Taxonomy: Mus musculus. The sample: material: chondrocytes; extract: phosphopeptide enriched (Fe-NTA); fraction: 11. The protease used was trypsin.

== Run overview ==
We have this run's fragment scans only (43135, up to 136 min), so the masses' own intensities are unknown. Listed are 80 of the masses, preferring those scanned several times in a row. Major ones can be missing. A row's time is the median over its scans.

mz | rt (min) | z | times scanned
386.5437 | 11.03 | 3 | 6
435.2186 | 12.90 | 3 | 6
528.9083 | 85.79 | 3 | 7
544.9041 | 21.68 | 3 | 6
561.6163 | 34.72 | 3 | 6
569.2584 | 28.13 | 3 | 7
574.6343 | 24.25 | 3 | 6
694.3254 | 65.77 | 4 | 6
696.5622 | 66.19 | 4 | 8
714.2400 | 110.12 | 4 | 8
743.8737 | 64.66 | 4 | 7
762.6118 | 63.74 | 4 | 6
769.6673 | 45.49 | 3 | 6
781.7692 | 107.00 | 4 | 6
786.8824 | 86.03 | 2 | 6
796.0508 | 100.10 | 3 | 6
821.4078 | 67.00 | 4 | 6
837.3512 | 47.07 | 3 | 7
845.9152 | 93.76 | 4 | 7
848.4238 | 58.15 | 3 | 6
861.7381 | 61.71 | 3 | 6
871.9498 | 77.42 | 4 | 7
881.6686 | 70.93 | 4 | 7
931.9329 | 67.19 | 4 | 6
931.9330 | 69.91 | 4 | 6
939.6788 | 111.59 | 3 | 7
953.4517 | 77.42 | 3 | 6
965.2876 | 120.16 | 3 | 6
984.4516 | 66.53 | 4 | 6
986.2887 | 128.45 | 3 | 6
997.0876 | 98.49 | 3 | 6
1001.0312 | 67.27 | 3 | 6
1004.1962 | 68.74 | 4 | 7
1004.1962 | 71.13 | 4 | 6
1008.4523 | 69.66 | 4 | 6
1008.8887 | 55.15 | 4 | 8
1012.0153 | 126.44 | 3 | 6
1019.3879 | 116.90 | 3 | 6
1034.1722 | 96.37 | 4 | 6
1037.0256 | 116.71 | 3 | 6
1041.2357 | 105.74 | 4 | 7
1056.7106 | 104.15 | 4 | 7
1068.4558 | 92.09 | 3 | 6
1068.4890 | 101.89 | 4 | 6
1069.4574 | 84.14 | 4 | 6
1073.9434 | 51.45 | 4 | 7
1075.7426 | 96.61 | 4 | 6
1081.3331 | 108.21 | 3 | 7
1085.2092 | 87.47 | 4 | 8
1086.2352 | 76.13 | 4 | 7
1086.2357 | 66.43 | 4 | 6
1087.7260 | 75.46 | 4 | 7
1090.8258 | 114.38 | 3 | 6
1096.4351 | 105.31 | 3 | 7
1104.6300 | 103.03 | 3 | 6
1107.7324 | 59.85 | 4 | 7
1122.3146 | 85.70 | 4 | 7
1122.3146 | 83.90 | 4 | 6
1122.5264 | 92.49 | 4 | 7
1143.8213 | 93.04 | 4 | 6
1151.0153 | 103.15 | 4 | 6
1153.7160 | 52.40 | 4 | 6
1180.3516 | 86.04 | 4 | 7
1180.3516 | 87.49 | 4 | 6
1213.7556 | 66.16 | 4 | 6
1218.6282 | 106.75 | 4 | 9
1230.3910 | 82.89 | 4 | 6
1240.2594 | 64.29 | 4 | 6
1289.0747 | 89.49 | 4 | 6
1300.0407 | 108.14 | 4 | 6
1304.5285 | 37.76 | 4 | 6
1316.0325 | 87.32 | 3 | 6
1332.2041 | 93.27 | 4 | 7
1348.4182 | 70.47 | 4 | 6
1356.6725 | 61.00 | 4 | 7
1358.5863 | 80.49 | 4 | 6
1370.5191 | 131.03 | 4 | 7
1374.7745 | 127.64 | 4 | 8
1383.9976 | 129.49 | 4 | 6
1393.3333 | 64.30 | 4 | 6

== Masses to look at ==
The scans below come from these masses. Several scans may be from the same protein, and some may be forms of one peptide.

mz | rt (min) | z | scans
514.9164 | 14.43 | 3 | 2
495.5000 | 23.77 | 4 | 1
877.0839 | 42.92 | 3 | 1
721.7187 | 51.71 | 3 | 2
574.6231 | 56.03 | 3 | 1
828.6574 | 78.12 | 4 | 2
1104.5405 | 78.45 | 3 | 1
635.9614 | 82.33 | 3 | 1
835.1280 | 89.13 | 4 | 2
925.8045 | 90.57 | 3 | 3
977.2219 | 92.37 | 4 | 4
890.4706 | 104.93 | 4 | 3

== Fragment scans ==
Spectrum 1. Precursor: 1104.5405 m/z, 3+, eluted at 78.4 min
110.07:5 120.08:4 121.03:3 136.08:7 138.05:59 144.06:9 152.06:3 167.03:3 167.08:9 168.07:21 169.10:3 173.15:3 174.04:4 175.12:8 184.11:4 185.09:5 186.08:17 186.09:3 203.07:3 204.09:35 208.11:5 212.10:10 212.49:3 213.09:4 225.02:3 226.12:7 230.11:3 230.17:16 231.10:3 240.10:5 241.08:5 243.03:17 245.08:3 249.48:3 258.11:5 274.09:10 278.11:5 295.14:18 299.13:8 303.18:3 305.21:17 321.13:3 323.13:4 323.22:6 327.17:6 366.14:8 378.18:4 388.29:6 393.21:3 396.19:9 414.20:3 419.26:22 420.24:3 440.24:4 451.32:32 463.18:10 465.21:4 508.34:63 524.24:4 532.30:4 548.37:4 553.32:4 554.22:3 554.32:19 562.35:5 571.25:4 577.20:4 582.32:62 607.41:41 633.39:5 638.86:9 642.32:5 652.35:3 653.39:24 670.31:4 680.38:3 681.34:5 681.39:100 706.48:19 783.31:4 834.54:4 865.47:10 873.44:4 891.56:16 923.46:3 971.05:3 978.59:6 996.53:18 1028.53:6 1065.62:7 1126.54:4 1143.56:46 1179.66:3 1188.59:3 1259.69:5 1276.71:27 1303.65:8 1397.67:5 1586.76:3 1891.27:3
Fragment annotation:
y1	451.32
y2	508.34
y3	607.41
y4	706.48
y5	834.54
y6	891.56
y7	978.59
y8	1065.62
y9	1179.66
y10	1276.71
y10^2	638.86
b1	419.26
b2	582.32
b3	681.39
b5	865.47
b6	1028.53
b7	1143.56
y10-17	1259.69
b7-17	1126.54
a2	554.32
a3	653.39
PS-18 internal	167.08
PN-28 internal	184.11
PS internal	185.09
GQ internal	186.09
PN internal	212.10
DP internal	213.09
PQ internal	226.12
QT internal	230.11
PNS internal	299.13
PQT internal	327.17
PQTS internal	414.20
PSYD internal	463.18
PNSSGQ internal	571.25
PSS[Phospho]PQ internal	577.20
imm(Y)	136.08
cleaved tag	305.21
First choice: [TMTpro]-NYVPSYDPSS[Phospho]PQTSQPNSSGQVVGK[TMTpro]
Match confidence: 0.55
Not ruled out: [TMTpro]-NYVPSYDPSSPQTS[Phospho]QPNSSGQVVGK[TMTpro] (0.20); [TMTpro]-NYVPSYDPS[Phospho]SPQTSQPNSSGQVVGK[TMTpro] (0.15); [TMTpro]-NYVPSYDPSSPQT[Phospho]SQPNSSGQVVGK[TMTpro] (0.10)
Protein: Nuclear factor 1 B-type (Nfib, P97863)

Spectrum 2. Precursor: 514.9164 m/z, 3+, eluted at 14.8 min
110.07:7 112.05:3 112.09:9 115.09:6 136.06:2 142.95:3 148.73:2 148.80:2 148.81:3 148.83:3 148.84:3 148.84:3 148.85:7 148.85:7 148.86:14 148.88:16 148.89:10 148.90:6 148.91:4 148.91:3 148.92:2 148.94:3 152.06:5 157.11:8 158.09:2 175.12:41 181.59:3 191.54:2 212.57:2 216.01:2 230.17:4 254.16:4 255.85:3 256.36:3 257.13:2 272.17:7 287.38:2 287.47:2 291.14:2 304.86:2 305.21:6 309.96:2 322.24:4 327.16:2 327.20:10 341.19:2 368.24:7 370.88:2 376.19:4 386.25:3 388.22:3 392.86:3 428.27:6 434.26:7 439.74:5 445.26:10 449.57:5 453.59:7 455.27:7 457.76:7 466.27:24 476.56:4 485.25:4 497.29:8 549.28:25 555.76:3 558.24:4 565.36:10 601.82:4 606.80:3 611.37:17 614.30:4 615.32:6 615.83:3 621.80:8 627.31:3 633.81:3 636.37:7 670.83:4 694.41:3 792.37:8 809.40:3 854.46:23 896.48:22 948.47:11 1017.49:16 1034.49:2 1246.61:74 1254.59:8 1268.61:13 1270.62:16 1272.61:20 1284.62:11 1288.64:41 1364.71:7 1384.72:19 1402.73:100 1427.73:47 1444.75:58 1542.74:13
Fragment annotation:
y1	175.12
y3	428.27
y5^2	376.19
b1	434.26
b2	549.28
b4	792.37
b5	948.47
b6^2	558.24
y1-18	157.11
y1-17	158.09
y4-98	497.29
y5-98^2	327.20
y7-98	896.48
b6-98	1017.49
imm(R-17)	112.09
cleaved tag	305.21
First choice: [TMTpro]-EDQDRS[Phospho]PRR
Match confidence: 0.99
Not ruled out: none
Protein: Germinal-center associated nuclear protein (Mcm3ap, Q9WUU9)

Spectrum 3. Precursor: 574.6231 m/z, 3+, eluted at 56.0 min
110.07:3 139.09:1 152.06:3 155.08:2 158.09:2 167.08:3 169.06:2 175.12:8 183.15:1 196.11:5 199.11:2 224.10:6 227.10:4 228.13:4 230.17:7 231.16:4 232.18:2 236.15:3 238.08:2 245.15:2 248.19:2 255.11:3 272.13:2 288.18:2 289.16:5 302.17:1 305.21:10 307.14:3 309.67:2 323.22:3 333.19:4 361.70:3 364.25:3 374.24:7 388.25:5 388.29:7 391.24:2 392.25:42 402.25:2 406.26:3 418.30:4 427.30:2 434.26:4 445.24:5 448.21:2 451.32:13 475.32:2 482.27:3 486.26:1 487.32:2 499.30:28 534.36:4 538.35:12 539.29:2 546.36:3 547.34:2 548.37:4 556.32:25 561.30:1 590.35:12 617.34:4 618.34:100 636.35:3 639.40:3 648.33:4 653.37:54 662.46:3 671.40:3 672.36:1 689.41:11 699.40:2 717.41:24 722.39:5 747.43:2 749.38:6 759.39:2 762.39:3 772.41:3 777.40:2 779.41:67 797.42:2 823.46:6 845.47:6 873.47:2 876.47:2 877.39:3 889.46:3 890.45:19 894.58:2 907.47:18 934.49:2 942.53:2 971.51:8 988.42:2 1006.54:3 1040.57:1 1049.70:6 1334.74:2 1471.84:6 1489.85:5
Fragment annotation:
y1	175.12
y2	289.16
y3	402.25
y4	499.30
y5	556.32
y6	653.37
y8	877.39
b1	392.25
b3	618.34
b4	717.41
b5	845.47
y1-17	158.09
y2-17	272.13
y4-17	482.27
y5-17	539.29
y6-17	636.35
y7-98	722.39
y7-98^2	361.70
y8-98	779.41
y9-98	907.47
y9-17	988.42
y10-98	1006.54
b4-18	699.40
b7-98	971.51
a1	364.25
a3	590.35
a4	689.41
PG internal	155.08
PE-28 internal	199.11
PE internal	227.10
VQ internal	228.13
cleaved tag	305.21
First choice: [TMTpro]-SPEVQGS[Phospho]PGPLNR
Match confidence: 0.99
Not ruled out: none
Protein: Protein Shroom1 (Shroom1, Q5SX79)

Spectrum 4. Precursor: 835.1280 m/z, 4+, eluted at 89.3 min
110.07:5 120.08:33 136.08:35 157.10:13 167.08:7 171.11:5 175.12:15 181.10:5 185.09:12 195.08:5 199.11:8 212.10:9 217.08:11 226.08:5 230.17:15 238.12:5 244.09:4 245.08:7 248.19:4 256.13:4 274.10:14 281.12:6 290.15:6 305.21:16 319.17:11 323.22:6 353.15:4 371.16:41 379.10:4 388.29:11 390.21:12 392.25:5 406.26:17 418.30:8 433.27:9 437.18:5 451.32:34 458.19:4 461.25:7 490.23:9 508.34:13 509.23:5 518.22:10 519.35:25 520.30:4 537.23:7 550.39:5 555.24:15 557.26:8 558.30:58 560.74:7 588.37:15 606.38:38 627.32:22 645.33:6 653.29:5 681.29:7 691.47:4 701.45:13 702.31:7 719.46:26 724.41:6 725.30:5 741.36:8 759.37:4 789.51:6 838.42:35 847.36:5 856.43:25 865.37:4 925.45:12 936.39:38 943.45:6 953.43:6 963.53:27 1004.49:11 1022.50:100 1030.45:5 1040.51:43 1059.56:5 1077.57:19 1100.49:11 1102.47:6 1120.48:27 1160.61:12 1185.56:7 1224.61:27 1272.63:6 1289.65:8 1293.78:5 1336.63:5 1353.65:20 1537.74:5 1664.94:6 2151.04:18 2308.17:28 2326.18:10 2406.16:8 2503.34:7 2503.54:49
Fragment annotation:
y1	175.12
y3	319.17
y4	390.21
y5	461.25
y6	558.30
y7	725.30
y9	936.39
y11	1120.48
y11^2	560.74
b1	406.26
b2	519.35
b3	606.38
b4	719.46
b6	963.53
b7	1077.57
b8	1224.61
b9	1353.65
b11	1537.74
y7-98	627.32
y8-98	741.36
y9-98	838.42
y10-98	925.45
y11-98	1022.50
y11-18	1102.47
y12-98	1185.56
b3-18	588.37
b4-18	701.45
b7-18	1059.56
b8-64	1160.61
b9-64	1289.65
b9-17	1336.63
a4	691.47
PS-28 internal	157.10
PS-18 internal	167.08
PT-28 internal	171.11
PT-18 internal	181.10
PS internal	185.09
PT internal	199.11
PN internal	212.10
DE-28 internal	217.08
EN-18 internal	226.08
PTG-18 internal	238.12
EN internal	244.09
DE internal	245.08
PTG internal	256.13
TGD internal	274.10
PTGD internal	371.16
PNS[Phospho] internal	379.10
PTGDF internal	518.22
PSPTGD internal	555.24
PTGDFY internal	681.29
imm(F)	120.08
imm(Y)	136.08
cleaved tag	305.21
First choice: [TMTpro]-TISIDENM[Oxidation]EPSPTGDFYPSPNS[Phospho]PAAGSR
Match confidence: 0.95
Not ruled out: none
Protein: Nuclear factor 1 B-type (Nfib, P97863)

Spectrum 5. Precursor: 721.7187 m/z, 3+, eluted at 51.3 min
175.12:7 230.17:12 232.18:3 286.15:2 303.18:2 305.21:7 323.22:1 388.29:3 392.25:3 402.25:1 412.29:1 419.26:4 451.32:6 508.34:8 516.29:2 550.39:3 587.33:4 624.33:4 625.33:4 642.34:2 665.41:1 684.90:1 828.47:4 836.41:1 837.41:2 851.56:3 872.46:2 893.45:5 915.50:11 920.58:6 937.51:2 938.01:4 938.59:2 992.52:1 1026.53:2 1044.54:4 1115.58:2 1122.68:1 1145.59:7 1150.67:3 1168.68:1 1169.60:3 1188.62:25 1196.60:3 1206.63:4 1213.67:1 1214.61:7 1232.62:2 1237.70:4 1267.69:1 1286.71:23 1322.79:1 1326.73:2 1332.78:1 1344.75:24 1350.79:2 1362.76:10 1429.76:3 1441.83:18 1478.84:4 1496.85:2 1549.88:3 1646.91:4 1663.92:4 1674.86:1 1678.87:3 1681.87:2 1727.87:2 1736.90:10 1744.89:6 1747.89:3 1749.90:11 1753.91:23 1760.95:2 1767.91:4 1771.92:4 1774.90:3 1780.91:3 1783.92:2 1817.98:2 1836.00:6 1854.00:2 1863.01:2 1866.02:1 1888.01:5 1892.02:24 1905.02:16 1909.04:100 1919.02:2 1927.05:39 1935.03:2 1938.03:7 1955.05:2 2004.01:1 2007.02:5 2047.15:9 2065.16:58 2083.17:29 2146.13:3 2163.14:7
Fragment annotation:
y1	175.12
y2	303.18
y3	402.25
y4	516.29
y5	587.33
y7	828.47
y8	915.50
y9	1044.54
y10	1145.59
y12	1744.89
b1	419.26
b2	851.56
y2-17	286.15
y9-18	1026.53
y11-98	1214.61
y12-98	1646.91
y12-17	1727.87
b3-98	920.58
b5-98	1150.67
b6-98	1237.70
b7-98	1350.79
b8-98	1478.84
b9-98	1549.88
b10-98	1663.92
precursor	2163.14
cleaved tag	305.21
First choice: [TMTpro]-NK[TMTpro]S[Phospho]TESLQANVQR
Match confidence: 0.80
Not ruled out: [TMTpro]-NK[TMTpro]ST[Phospho]ESLQANVQR (0.10)
Protein: Large ribosomal subunit protein eL13 (Rpl13, P47963)

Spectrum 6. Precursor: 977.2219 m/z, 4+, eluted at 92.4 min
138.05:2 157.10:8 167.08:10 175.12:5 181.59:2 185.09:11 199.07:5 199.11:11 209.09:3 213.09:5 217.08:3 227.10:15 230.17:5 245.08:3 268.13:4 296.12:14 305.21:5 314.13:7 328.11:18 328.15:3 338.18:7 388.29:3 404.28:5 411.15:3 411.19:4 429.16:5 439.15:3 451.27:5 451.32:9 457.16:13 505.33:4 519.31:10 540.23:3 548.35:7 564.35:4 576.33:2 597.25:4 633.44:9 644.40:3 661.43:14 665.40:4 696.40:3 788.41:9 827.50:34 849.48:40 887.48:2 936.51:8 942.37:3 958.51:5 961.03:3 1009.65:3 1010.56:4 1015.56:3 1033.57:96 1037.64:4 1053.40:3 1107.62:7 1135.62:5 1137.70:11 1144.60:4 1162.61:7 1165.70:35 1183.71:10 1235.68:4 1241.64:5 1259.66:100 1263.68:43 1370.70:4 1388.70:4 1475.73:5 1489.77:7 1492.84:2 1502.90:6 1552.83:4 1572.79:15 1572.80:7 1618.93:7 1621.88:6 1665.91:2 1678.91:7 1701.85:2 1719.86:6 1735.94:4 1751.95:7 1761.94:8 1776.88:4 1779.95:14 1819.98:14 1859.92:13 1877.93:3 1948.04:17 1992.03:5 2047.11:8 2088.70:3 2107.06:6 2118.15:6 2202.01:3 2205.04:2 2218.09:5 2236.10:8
Fragment annotation:
y1	175.12
y2	338.18
y3	451.27
y4	564.35
y5	665.40
y7	849.48
y8	936.51
y9	1033.57
y10	1162.61
y11	1259.66
y12	1388.70
y13	1475.73
y14	1572.79
b2	548.35
b3	661.43
b7	1135.62
b8	1263.68
b10	1489.77
b12	1719.86
b13	1776.88
b14	1877.93
b17	2205.04
y9-18	1015.56
y10-18	1144.60
y11-18	1241.64
y12-18	1370.70
b3-17	644.40
b5-98	827.50
b7-98	1037.64
b8-98	1165.70
b10-98^2	696.40
b11-98	1492.84
b11-18	1572.80
b12-98	1621.88
b13-98	1678.91
b14-98	1779.95
b14-18	1859.92
b16-98	1992.03
b17-98	2107.06
b18-98	2236.10
a3	633.44
a7	1107.62
a8	1235.68
PS-28 internal	157.10
PS-18 internal	167.08
PS internal	185.09
SE-18 internal	199.07
TP internal	199.11
PE-18 internal	209.09
PD internal	213.09
SE internal	217.08
PE internal	227.10
DE internal	245.08
TPD-18 internal	296.12
TPD internal	314.13
PDD internal	328.11
PET internal	328.15
PSEP internal	411.19
TPDD internal	429.16
PDDE internal	457.16
PSEPE internal	540.23
cleaved tag	305.21
First choice: [TMTpro]-SRIPS[Phospho]PLQPETEGTPDDEPSEPEPSPSTLIYR
Match confidence: 0.99
Not ruled out: none
Protein: Protein lin-37 homolog (Lin37, Q9D8N6)

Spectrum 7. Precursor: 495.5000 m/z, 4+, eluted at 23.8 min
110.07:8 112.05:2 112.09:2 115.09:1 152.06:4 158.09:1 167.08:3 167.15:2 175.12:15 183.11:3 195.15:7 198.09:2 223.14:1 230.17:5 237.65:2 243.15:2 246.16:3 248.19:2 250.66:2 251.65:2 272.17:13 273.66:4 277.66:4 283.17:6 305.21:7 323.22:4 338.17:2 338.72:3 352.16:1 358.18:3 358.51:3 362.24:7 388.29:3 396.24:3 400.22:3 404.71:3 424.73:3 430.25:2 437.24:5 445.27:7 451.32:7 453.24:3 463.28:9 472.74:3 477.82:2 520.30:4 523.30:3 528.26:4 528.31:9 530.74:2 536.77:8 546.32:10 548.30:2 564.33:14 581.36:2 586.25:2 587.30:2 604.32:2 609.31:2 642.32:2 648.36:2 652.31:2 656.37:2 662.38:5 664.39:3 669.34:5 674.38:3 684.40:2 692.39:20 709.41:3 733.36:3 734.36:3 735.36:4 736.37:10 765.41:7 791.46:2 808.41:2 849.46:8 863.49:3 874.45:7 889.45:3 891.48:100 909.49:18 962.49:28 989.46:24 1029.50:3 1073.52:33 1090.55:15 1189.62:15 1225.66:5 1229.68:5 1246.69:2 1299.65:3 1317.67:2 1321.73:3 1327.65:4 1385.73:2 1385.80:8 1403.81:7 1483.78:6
Fragment annotation:
y1	175.12
y2	272.17
y4^2	283.17
y6	765.41
y9^2	530.74
b1	362.24
b2	463.28
b3	564.33
b4	692.39
b5	791.46
y1-17	158.09
y4-17	548.30
y7-98^2	424.73
y8-98^2	453.24
y9-98	962.49
y10-98	1090.55
y10-17^2	586.25
y11-98	1189.62
y12-98	1317.67
b2-18	445.27
b3-18	546.32
b4-18	674.38
a4	664.39
imm(H)	110.07
imm(R-17)	112.09
cleaved tag	305.21
First choice: [TMTpro]-GTTQVQGGT[Phospho]AEHRPR
Match confidence: 0.99
Not ruled out: none
Protein: Protein TANC1 (Tanc1, Q0VGY8)

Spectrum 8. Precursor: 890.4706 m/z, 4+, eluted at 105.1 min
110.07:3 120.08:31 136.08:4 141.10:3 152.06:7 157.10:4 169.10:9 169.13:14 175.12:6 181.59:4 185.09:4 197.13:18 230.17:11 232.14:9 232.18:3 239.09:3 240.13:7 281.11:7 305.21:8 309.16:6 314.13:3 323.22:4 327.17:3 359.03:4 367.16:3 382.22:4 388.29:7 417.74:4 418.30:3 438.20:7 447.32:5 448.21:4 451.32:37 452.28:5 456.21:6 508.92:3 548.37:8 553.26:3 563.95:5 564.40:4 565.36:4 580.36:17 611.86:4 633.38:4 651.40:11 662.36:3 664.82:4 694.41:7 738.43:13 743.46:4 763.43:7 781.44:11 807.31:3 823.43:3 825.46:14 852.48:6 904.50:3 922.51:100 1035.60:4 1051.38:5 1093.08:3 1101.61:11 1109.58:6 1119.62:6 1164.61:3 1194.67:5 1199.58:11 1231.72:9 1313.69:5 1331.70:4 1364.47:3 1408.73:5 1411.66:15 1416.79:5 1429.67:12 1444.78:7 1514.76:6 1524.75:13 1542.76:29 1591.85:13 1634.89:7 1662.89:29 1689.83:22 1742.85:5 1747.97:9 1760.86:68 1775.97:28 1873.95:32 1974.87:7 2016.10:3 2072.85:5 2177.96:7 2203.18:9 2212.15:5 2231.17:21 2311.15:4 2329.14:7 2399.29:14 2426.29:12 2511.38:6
Fragment annotation: nothing assigned
First choice: no peptide assigned

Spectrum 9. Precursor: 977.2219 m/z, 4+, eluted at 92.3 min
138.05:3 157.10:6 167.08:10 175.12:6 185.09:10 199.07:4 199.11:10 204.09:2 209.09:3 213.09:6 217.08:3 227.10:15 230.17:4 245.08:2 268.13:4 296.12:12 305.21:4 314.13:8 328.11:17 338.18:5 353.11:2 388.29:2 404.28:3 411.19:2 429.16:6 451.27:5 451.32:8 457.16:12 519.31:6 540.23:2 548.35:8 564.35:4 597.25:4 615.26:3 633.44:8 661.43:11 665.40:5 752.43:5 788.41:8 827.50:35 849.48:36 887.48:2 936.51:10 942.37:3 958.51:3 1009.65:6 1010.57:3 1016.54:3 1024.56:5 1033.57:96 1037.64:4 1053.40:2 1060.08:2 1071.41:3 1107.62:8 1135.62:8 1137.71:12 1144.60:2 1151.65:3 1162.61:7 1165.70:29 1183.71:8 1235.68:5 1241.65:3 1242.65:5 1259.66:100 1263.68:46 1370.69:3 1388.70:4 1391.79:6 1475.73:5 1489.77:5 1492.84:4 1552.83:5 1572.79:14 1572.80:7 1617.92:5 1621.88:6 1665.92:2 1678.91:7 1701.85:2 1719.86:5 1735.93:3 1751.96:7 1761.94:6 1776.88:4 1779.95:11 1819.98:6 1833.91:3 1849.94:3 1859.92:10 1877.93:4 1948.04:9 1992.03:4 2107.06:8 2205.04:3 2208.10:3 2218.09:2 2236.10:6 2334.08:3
The same precursor as scan 6 and at about the same time. The peaks in common include scan 6's y7, y8, y9, y10, y11, y12, y13 and y14.
Fragment annotation:
y1	175.12
y2	338.18
y3	451.27
y4	564.35
y5	665.40
y6	752.43
y7	849.48
y8	936.51
y9	1033.57
y10	1162.61
y11	1259.66
y12	1388.70
y13	1475.73
y14	1572.79
b2	548.35
b3	661.43
b7	1135.62
b8	1263.68
b10	1489.77
b12	1719.86
b13	1776.88
b14	1877.93
b17	2205.04
b18	2334.08
y9-17	1016.54
y10-18	1144.60
y11-18	1241.65
y12-18	1370.69
b5-98	827.50
b7-98	1037.64
b8-98	1165.70
b10-98	1391.79
b11-98	1492.84
b11-18	1572.80
b12-98	1621.88
b13-98	1678.91
b14-98	1779.95
b14-18	1859.92
b16-98	1992.03
b17-98	2107.06
b18-98	2236.10
a3	633.44
a7	1107.62
a8	1235.68
a14	1849.94
PS-28 internal	157.10
PS-18 internal	167.08
PS internal	185.09
SE-18 internal	199.07
TP internal	199.11
PE-18 internal	209.09
PD internal	213.09
SE internal	217.08
PE internal	227.10
DE internal	245.08
TPD-18 internal	296.12
TPD internal	314.13
PDD internal	328.11
PSEP internal	411.19
TPDD internal	429.16
PDDE internal	457.16
PSEPE internal	540.23
PETEGT internal	615.26
cleaved tag	305.21
First choice: [TMTpro]-SRIPS[Phospho]PLQPETEGTPDDEPSEPEPSPSTLIYR
Match confidence: 0.99
Not ruled out: none
Protein: Protein lin-37 homolog (Lin37, Q9D8N6)

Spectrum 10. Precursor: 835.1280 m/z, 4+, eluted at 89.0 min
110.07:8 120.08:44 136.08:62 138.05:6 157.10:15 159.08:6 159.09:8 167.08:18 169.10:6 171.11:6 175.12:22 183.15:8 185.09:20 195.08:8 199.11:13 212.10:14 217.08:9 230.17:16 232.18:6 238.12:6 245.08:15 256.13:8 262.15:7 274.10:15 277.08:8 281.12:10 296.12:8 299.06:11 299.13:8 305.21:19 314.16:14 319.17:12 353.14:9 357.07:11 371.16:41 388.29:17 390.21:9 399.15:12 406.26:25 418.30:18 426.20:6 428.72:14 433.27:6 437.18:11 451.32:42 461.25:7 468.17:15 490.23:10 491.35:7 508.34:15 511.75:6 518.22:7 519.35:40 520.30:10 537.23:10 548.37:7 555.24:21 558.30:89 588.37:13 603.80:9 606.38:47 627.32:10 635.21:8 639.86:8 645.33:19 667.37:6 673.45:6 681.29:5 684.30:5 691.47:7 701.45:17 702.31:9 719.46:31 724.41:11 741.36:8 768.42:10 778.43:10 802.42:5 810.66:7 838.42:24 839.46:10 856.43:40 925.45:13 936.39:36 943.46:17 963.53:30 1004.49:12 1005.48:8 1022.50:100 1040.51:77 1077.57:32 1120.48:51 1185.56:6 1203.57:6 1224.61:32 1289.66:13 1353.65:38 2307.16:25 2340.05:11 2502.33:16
Same precursor as scan 4 and at about the same time. Shared peaks include scan 4's b9, y1, y3, y4, y5, y6, y9 and y11.
Fragment annotation:
y1	175.12
y2	262.15
y3	319.17
y4	390.21
y5	461.25
y6	558.30
y9	936.39
y11	1120.48
b1	406.26
b2	519.35
b3	606.38
b4	719.46
b6	963.53
b7	1077.57
b8	1224.61
b9	1353.65
y7-98	627.32
y7-98^2	314.16
y8-98	741.36
y9-98	838.42
y10-98	925.45
y11-98	1022.50
y11-98^2	511.75
y12-98	1185.56
b3-18	588.37
b4-18	701.45
b9-64	1289.66
a2	491.35
a4	691.47
PS-28 internal	157.10
TG internal	159.08
PS-18 internal	167.08
PA internal	169.10
PT-28 internal	171.11
PS internal	185.09
PT internal	199.11
PN internal	212.10
DE-28 internal	217.08
PTG-18 internal	238.12
DE internal	245.08
PTG internal	256.13
TGD internal	274.10
M[Oxidation]E internal	277.08
SPN-18 internal	281.12
SPN internal	299.13
PTGD internal	371.16
PTGDF internal	518.22
PSPTGD internal	555.24
PTGDFY internal	681.29
imm(F)	120.08
imm(Y)	136.08
cleaved tag	305.21
First choice: [TMTpro]-TISIDENM[Oxidation]EPSPTGDFYPSPNS[Phospho]PAAGSR
Match confidence: 0.60
Not ruled out: [TMTpro]-TISIDENM[Oxidation]EPSPTGDFYPS[Phospho]PNSPAAGSR (0.30); [TMTpro]-TISIDENM[Oxidation]EPS[Phospho]PTGDFYPSPNSPAAGSR (0.05)
Protein: Nuclear factor 1 B-type (Nfib, P97863)

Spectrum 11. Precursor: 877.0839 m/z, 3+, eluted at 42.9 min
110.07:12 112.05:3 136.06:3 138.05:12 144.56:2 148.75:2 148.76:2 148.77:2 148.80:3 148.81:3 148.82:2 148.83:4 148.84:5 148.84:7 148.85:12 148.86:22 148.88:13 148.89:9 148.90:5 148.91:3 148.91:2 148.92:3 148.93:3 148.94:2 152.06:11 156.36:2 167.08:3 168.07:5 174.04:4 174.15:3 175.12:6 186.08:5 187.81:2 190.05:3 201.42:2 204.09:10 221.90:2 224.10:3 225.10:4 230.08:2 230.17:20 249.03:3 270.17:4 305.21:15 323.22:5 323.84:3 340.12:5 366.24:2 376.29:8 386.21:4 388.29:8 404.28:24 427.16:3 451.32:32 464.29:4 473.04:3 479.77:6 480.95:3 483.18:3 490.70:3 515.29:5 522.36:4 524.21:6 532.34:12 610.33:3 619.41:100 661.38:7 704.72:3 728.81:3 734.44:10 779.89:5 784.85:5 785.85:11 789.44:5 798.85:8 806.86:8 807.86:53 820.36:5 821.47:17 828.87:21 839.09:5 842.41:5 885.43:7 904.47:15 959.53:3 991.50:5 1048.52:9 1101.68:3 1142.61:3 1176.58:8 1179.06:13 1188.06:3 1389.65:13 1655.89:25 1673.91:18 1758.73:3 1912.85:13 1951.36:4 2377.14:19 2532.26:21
Fragment annotation:
y1	451.32
y2	522.36
y3	619.41
y4	734.44
y5	821.47
y6^2	479.77
y8	1142.61
b1	404.28
b2	532.34
b3	661.38
b4	789.44
b5	904.47
b6	991.50
b7	1048.52
b8	1176.58
b11-98	1389.65
b16-98	1912.85
a1	376.29
HSD internal	340.12
SHSD internal	427.16
PSHSD internal	524.21
imm(H)	110.07
cleaved tag	305.21
First choice: [TMTpro]-VQEQDSGQSGS[Phospho]PSHSDPAK[TMTpro]
Match confidence: 0.80
Not ruled out: [TMTpro]-VQEQDSGQS[Phospho]GSPSHSDPAK[TMTpro] (0.15)
Protein: Nuclear factor 1 B-type (Nfib, P97863)

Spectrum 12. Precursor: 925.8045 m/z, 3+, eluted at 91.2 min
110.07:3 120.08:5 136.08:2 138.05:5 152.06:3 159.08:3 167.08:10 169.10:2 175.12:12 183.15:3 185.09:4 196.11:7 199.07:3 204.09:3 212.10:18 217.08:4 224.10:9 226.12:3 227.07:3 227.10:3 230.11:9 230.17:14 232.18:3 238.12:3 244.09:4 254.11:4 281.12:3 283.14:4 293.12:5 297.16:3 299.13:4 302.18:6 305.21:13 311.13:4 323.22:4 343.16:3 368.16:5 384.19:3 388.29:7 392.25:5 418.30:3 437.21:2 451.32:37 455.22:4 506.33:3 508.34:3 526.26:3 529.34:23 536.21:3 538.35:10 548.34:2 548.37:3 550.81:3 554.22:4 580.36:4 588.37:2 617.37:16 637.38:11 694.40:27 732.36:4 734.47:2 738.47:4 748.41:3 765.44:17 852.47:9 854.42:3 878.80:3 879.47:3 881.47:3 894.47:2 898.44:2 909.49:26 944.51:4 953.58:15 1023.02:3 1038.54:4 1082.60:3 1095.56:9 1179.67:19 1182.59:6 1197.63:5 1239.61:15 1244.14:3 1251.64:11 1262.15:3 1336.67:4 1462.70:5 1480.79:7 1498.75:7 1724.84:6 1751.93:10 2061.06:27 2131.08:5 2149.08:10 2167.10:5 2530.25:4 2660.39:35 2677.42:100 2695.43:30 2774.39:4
Fragment annotation:
y1	175.12
y4	529.34
y8	953.58
y10	1179.67
y13	1480.79
y15	1751.93
y18	2061.06
b1	392.25
b2	548.34
b5^2	455.22
b3-98	617.37
b8-98	1197.63
b11-98	1498.75
b13-98	1724.84
b17-98	2149.08
VDQ internal	343.16
cleaved tag	305.21
First choice: [TMTpro]-SRS[Phospho]PPDRDATEPEPLVDQLIR
Match confidence: 0.98
Not ruled out: none
Protein: F-box/WD repeat-containing protein 8 (Fbxw8, Q8BIA4)

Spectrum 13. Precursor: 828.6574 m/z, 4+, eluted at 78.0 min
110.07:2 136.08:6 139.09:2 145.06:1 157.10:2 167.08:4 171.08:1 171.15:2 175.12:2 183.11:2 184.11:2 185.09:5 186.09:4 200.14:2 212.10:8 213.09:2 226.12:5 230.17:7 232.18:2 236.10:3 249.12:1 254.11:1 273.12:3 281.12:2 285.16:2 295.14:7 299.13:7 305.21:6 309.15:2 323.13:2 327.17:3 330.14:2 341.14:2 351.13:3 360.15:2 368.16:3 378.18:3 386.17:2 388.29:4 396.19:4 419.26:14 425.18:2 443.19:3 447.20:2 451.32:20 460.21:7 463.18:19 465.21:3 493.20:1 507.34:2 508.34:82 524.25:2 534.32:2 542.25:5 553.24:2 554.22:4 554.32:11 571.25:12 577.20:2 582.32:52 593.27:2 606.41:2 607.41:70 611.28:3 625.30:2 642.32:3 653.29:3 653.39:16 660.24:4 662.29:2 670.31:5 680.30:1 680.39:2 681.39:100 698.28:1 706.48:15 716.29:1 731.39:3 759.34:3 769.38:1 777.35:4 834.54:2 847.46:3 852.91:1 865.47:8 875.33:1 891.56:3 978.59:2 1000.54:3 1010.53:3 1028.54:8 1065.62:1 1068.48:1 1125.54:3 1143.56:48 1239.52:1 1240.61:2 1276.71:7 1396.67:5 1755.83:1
Fragment annotation:
y1	451.32
y2	508.34
y3	607.41
y4	706.48
y5	834.54
y6	891.56
y7	978.59
y8	1065.62
y10	1276.71
b1	419.26
b2	582.32
b3	681.39
b5	865.47
b6	1028.54
b7	1143.56
b8	1240.61
b5-18	847.46
b6-18	1010.53
b7-18	1125.54
b10-98	1396.67
a2	554.32
a3	653.39
a6	1000.54
SG internal	145.06
VG internal	157.10
PS-18 internal	167.08
PN-28 internal	184.11
PS internal	185.09
GQ internal	186.09
PN internal	212.10
DP internal	213.09
PQ internal	226.12
SGQ internal	273.12
PNS-18 internal	281.12
GQV internal	285.16
PNS internal	299.13
PQT-18 internal	309.15
PQT internal	327.17
SSGQ internal	360.15
PNSS internal	386.17
PNSSG internal	443.19
PSYD internal	463.18
PQTSQ internal	542.25
PNSSGQ internal	571.25
PSS[Phospho]PQ internal	577.20
imm(Y)	136.08
cleaved tag	305.21
First choice: [TMTpro]-NYVPSYDPSS[Phospho]PQTSQPNSSGQVVGK[TMTpro]
Match confidence: 0.65
Not ruled out: [TMTpro]-NYVPSYDPS[Phospho]SPQTSQPNSSGQVVGK[TMTpro] (0.15); [TMTpro]-NYVPSYDPSSPQTS[Phospho]QPNSSGQVVGK[TMTpro] (0.10)
Protein: Nuclear factor 1 B-type (Nfib, P97863)

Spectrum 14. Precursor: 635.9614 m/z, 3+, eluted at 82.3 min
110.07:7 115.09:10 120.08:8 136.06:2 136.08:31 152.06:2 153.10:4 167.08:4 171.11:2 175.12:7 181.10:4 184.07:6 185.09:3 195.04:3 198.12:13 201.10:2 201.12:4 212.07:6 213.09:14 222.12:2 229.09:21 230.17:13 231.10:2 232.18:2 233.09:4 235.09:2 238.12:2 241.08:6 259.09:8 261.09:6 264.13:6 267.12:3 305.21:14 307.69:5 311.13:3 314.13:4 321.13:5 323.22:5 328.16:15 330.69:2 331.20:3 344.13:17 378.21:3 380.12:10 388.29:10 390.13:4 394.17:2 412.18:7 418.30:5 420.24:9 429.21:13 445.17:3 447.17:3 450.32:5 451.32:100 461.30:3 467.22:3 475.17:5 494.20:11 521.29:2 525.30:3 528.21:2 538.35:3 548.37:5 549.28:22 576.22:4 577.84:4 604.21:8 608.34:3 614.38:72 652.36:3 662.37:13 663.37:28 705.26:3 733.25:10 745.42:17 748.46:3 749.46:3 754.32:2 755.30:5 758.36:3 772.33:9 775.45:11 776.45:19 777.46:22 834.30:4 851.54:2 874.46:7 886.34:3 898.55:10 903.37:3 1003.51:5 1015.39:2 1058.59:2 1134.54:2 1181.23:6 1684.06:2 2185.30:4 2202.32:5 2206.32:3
Fragment annotation:
y1	451.32
y2	614.38
y2^2	307.69
y3	745.42
y4	874.46
y5	1003.51
y6	1134.54
b2	229.09
b3	328.16
b4	429.21
b7	772.33
b8	903.37
b2-17	212.07
b3-17	311.13
b4-17	412.18
b7-18	754.32
b7-17	755.30
b8-17	886.34
b9-17	1015.39
a2	201.10
PD-28 internal	185.09
VT internal	201.12
PD internal	213.09
EE-28 internal	231.10
ME-28 internal	233.09
EE-18 internal	241.08
EE internal	259.09
ME internal	261.09
TPD internal	314.13
PDM internal	344.13
MEE internal	390.13
TPDM internal	445.17
PDMM internal	475.17
PDMME internal	604.21
PDMMEE internal	733.25
imm(Y)	136.08
cleaved tag	305.21
First choice: NNVTPDMMEEMYK[TMTpro]
Match confidence: 0.99
Not ruled out: none
Protein: Large ribosomal subunit protein uL18 (Rpl5, P47962)

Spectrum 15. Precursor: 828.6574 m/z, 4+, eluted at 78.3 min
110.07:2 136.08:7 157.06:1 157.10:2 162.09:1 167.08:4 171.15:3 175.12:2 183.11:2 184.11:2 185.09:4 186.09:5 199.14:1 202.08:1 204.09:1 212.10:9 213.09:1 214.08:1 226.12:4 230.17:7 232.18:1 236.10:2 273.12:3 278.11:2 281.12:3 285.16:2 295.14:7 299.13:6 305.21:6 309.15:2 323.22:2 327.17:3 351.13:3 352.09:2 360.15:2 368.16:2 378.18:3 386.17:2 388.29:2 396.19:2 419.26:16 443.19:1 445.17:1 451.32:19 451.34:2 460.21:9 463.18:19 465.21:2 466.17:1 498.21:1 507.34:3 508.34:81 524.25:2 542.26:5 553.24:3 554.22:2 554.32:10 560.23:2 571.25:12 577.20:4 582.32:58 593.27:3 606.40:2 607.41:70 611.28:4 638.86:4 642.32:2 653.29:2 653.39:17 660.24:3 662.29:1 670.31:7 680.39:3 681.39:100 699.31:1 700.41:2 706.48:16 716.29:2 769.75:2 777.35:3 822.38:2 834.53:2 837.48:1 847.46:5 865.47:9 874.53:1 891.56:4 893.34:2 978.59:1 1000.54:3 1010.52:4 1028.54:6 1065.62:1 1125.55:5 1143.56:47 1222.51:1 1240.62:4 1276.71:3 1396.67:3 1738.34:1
Fragment annotation:
y1	451.32
y2	508.34
y3	607.41
y4	706.48
y5	834.53
y6	891.56
y7	978.59
y8	1065.62
y10	1276.71
y10^2	638.86
b1	419.26
b2	582.32
b3	681.39
b5	865.47
b6	1028.54
b7	1143.56
b8	1240.62
y6-17	874.53
b5-18	847.46
b6-18	1010.52
b7-18	1125.55
b10-98	1396.67
a2	554.32
a3	653.39
a6	1000.54
VG internal	157.10
PS-18 internal	167.08
VV-28 internal	171.15
PN-28 internal	184.11
PS internal	185.09
GQ internal	186.09
VV internal	199.14
NS internal	202.08
PN internal	212.10
DP internal	213.09
PQ internal	226.12
SGQ internal	273.12
PNS-18 internal	281.12
GQV internal	285.16
PNS internal	299.13
PQT-18 internal	309.15
PQT internal	327.17
PSS[Phospho] internal	352.09
SSGQ internal	360.15
PNSS internal	386.17
PNSSG internal	443.19
PSYD internal	463.18
PQTSQ internal	542.26
PSYDP internal	560.23
PNSSGQ internal	571.25
PSS[Phospho]PQ internal	577.20
imm(Y)	136.08
cleaved tag	305.21
First choice: [TMTpro]-NYVPSYDPSS[Phospho]PQTSQPNSSGQVVGK[TMTpro]
Match confidence: 0.65
Not ruled out: [TMTpro]-NYVPSYDPS[Phospho]SPQTSQPNSSGQVVGK[TMTpro] (0.15); [TMTpro]-NYVPSYDPSSPQTS[Phospho]QPNSSGQVVGK[TMTpro] (0.10); [TMTpro]-NYVPSYDPSSPQT[Phospho]SQPNSSGQVVGK[TMTpro] (0.05)
Protein: Nuclear factor 1 B-type (Nfib, P97863)

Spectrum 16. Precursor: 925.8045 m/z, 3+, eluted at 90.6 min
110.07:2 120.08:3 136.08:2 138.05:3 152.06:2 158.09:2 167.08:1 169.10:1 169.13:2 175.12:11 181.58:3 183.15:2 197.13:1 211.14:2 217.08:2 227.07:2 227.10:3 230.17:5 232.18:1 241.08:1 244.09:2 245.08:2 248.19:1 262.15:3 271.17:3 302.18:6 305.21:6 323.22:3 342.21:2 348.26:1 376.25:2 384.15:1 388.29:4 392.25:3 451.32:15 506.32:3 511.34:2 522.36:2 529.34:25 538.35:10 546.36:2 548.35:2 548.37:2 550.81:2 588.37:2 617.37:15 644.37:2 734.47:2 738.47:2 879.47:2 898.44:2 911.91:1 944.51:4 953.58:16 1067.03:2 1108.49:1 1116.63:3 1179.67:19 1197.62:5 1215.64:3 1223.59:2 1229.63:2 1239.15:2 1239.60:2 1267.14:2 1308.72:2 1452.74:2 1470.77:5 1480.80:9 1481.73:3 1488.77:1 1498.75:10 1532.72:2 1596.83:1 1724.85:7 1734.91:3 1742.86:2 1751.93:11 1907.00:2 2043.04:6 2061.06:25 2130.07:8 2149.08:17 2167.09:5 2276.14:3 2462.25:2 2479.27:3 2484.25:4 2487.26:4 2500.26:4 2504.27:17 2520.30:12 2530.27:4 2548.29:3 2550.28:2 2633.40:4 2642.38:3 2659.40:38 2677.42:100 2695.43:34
Same precursor as scan 12. The peaks in common include that scan's b2, y1, y4, y8, y10, y13, y15 and y18.
Fragment annotation:
y1	175.12
y4	529.34
y5	644.37
y8	953.58
y10	1179.67
y11	1308.72
y13	1480.80
y15	1751.93
y18	2061.06
b1	392.25
b2	548.35
b13^2	911.91
y1-17	158.09
y2-17	271.17
y4-18	511.34
y15-17	1734.91
y18-18	2043.04
y19-98	2130.07
b3-98	617.37
b8-98	1197.62
b11-98	1498.75
b13-98	1724.85
b17-98	2149.08
cleaved tag	305.21
First choice: [TMTpro]-SRS[Phospho]PPDRDATEPEPLVDQLIR
Match confidence: 0.85
Not ruled out: [TMTpro]-SRSPPDRDAT[Phospho]EPEPLVDQLIR (0.10)
Protein: F-box/WD repeat-containing protein 8 (Fbxw8, Q8BIA4)

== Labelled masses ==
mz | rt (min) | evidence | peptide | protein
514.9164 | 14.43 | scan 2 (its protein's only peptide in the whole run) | [TMTpro]-EDQDRS[Phospho]PRR | Mcm3ap (rests on one peptide)
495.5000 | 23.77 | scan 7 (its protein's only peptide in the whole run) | [TMTpro]-GTTQVQGGT[Phospho]AEHRPR | Tanc1 (rests on one peptide)
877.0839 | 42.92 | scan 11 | [TMTpro]-VQEQDSGQSGS[Phospho]PSHSDPAK[TMTpro] (site uncertain) | Nfib
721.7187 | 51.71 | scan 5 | [TMTpro]-NK[TMTpro]S[Phospho]TESLQANVQR (site uncertain) | Rpl13
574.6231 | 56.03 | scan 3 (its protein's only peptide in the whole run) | [TMTpro]-SPEVQGS[Phospho]PGPLNR | Shroom1 (rests on one peptide)
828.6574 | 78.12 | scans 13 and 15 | [TMTpro]-NYVPSYDPSS[Phospho]PQTSQPNSSGQVVGK[TMTpro] (site uncertain) | Nfib
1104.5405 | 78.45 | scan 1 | [TMTpro]-NYVPSYDPSS[Phospho]PQTSQPNSSGQVVGK[TMTpro] (site uncertain) | Nfib
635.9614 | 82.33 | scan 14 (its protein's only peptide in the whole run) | NNVTPDMMEEMYK[TMTpro] | Rpl5 (rests on one peptide)
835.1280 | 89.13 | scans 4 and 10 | [TMTpro]-TISIDENM[Oxidation]EPSPTGDFYPSPNS[Phospho]PAAGSR | Nfib
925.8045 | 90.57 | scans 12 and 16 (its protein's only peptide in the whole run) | [TMTpro]-SRS[Phospho]PPDRDATEPEPLVDQLIR | Fbxw8 (rests on one peptide)
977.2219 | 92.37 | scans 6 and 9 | [TMTpro]-SRIPS[Phospho]PLQPETEGTPDDEPSEPEPSPSTLIYR | Lin37
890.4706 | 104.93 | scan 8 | no label | -

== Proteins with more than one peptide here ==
- Scans 1, 4, 10, 11, 13 and 15: 3 peptides of Nuclear factor 1 B-type (Nfib, P97863). These scans cover residues 184-202, 274-301 and 401-425 of its 570 residues.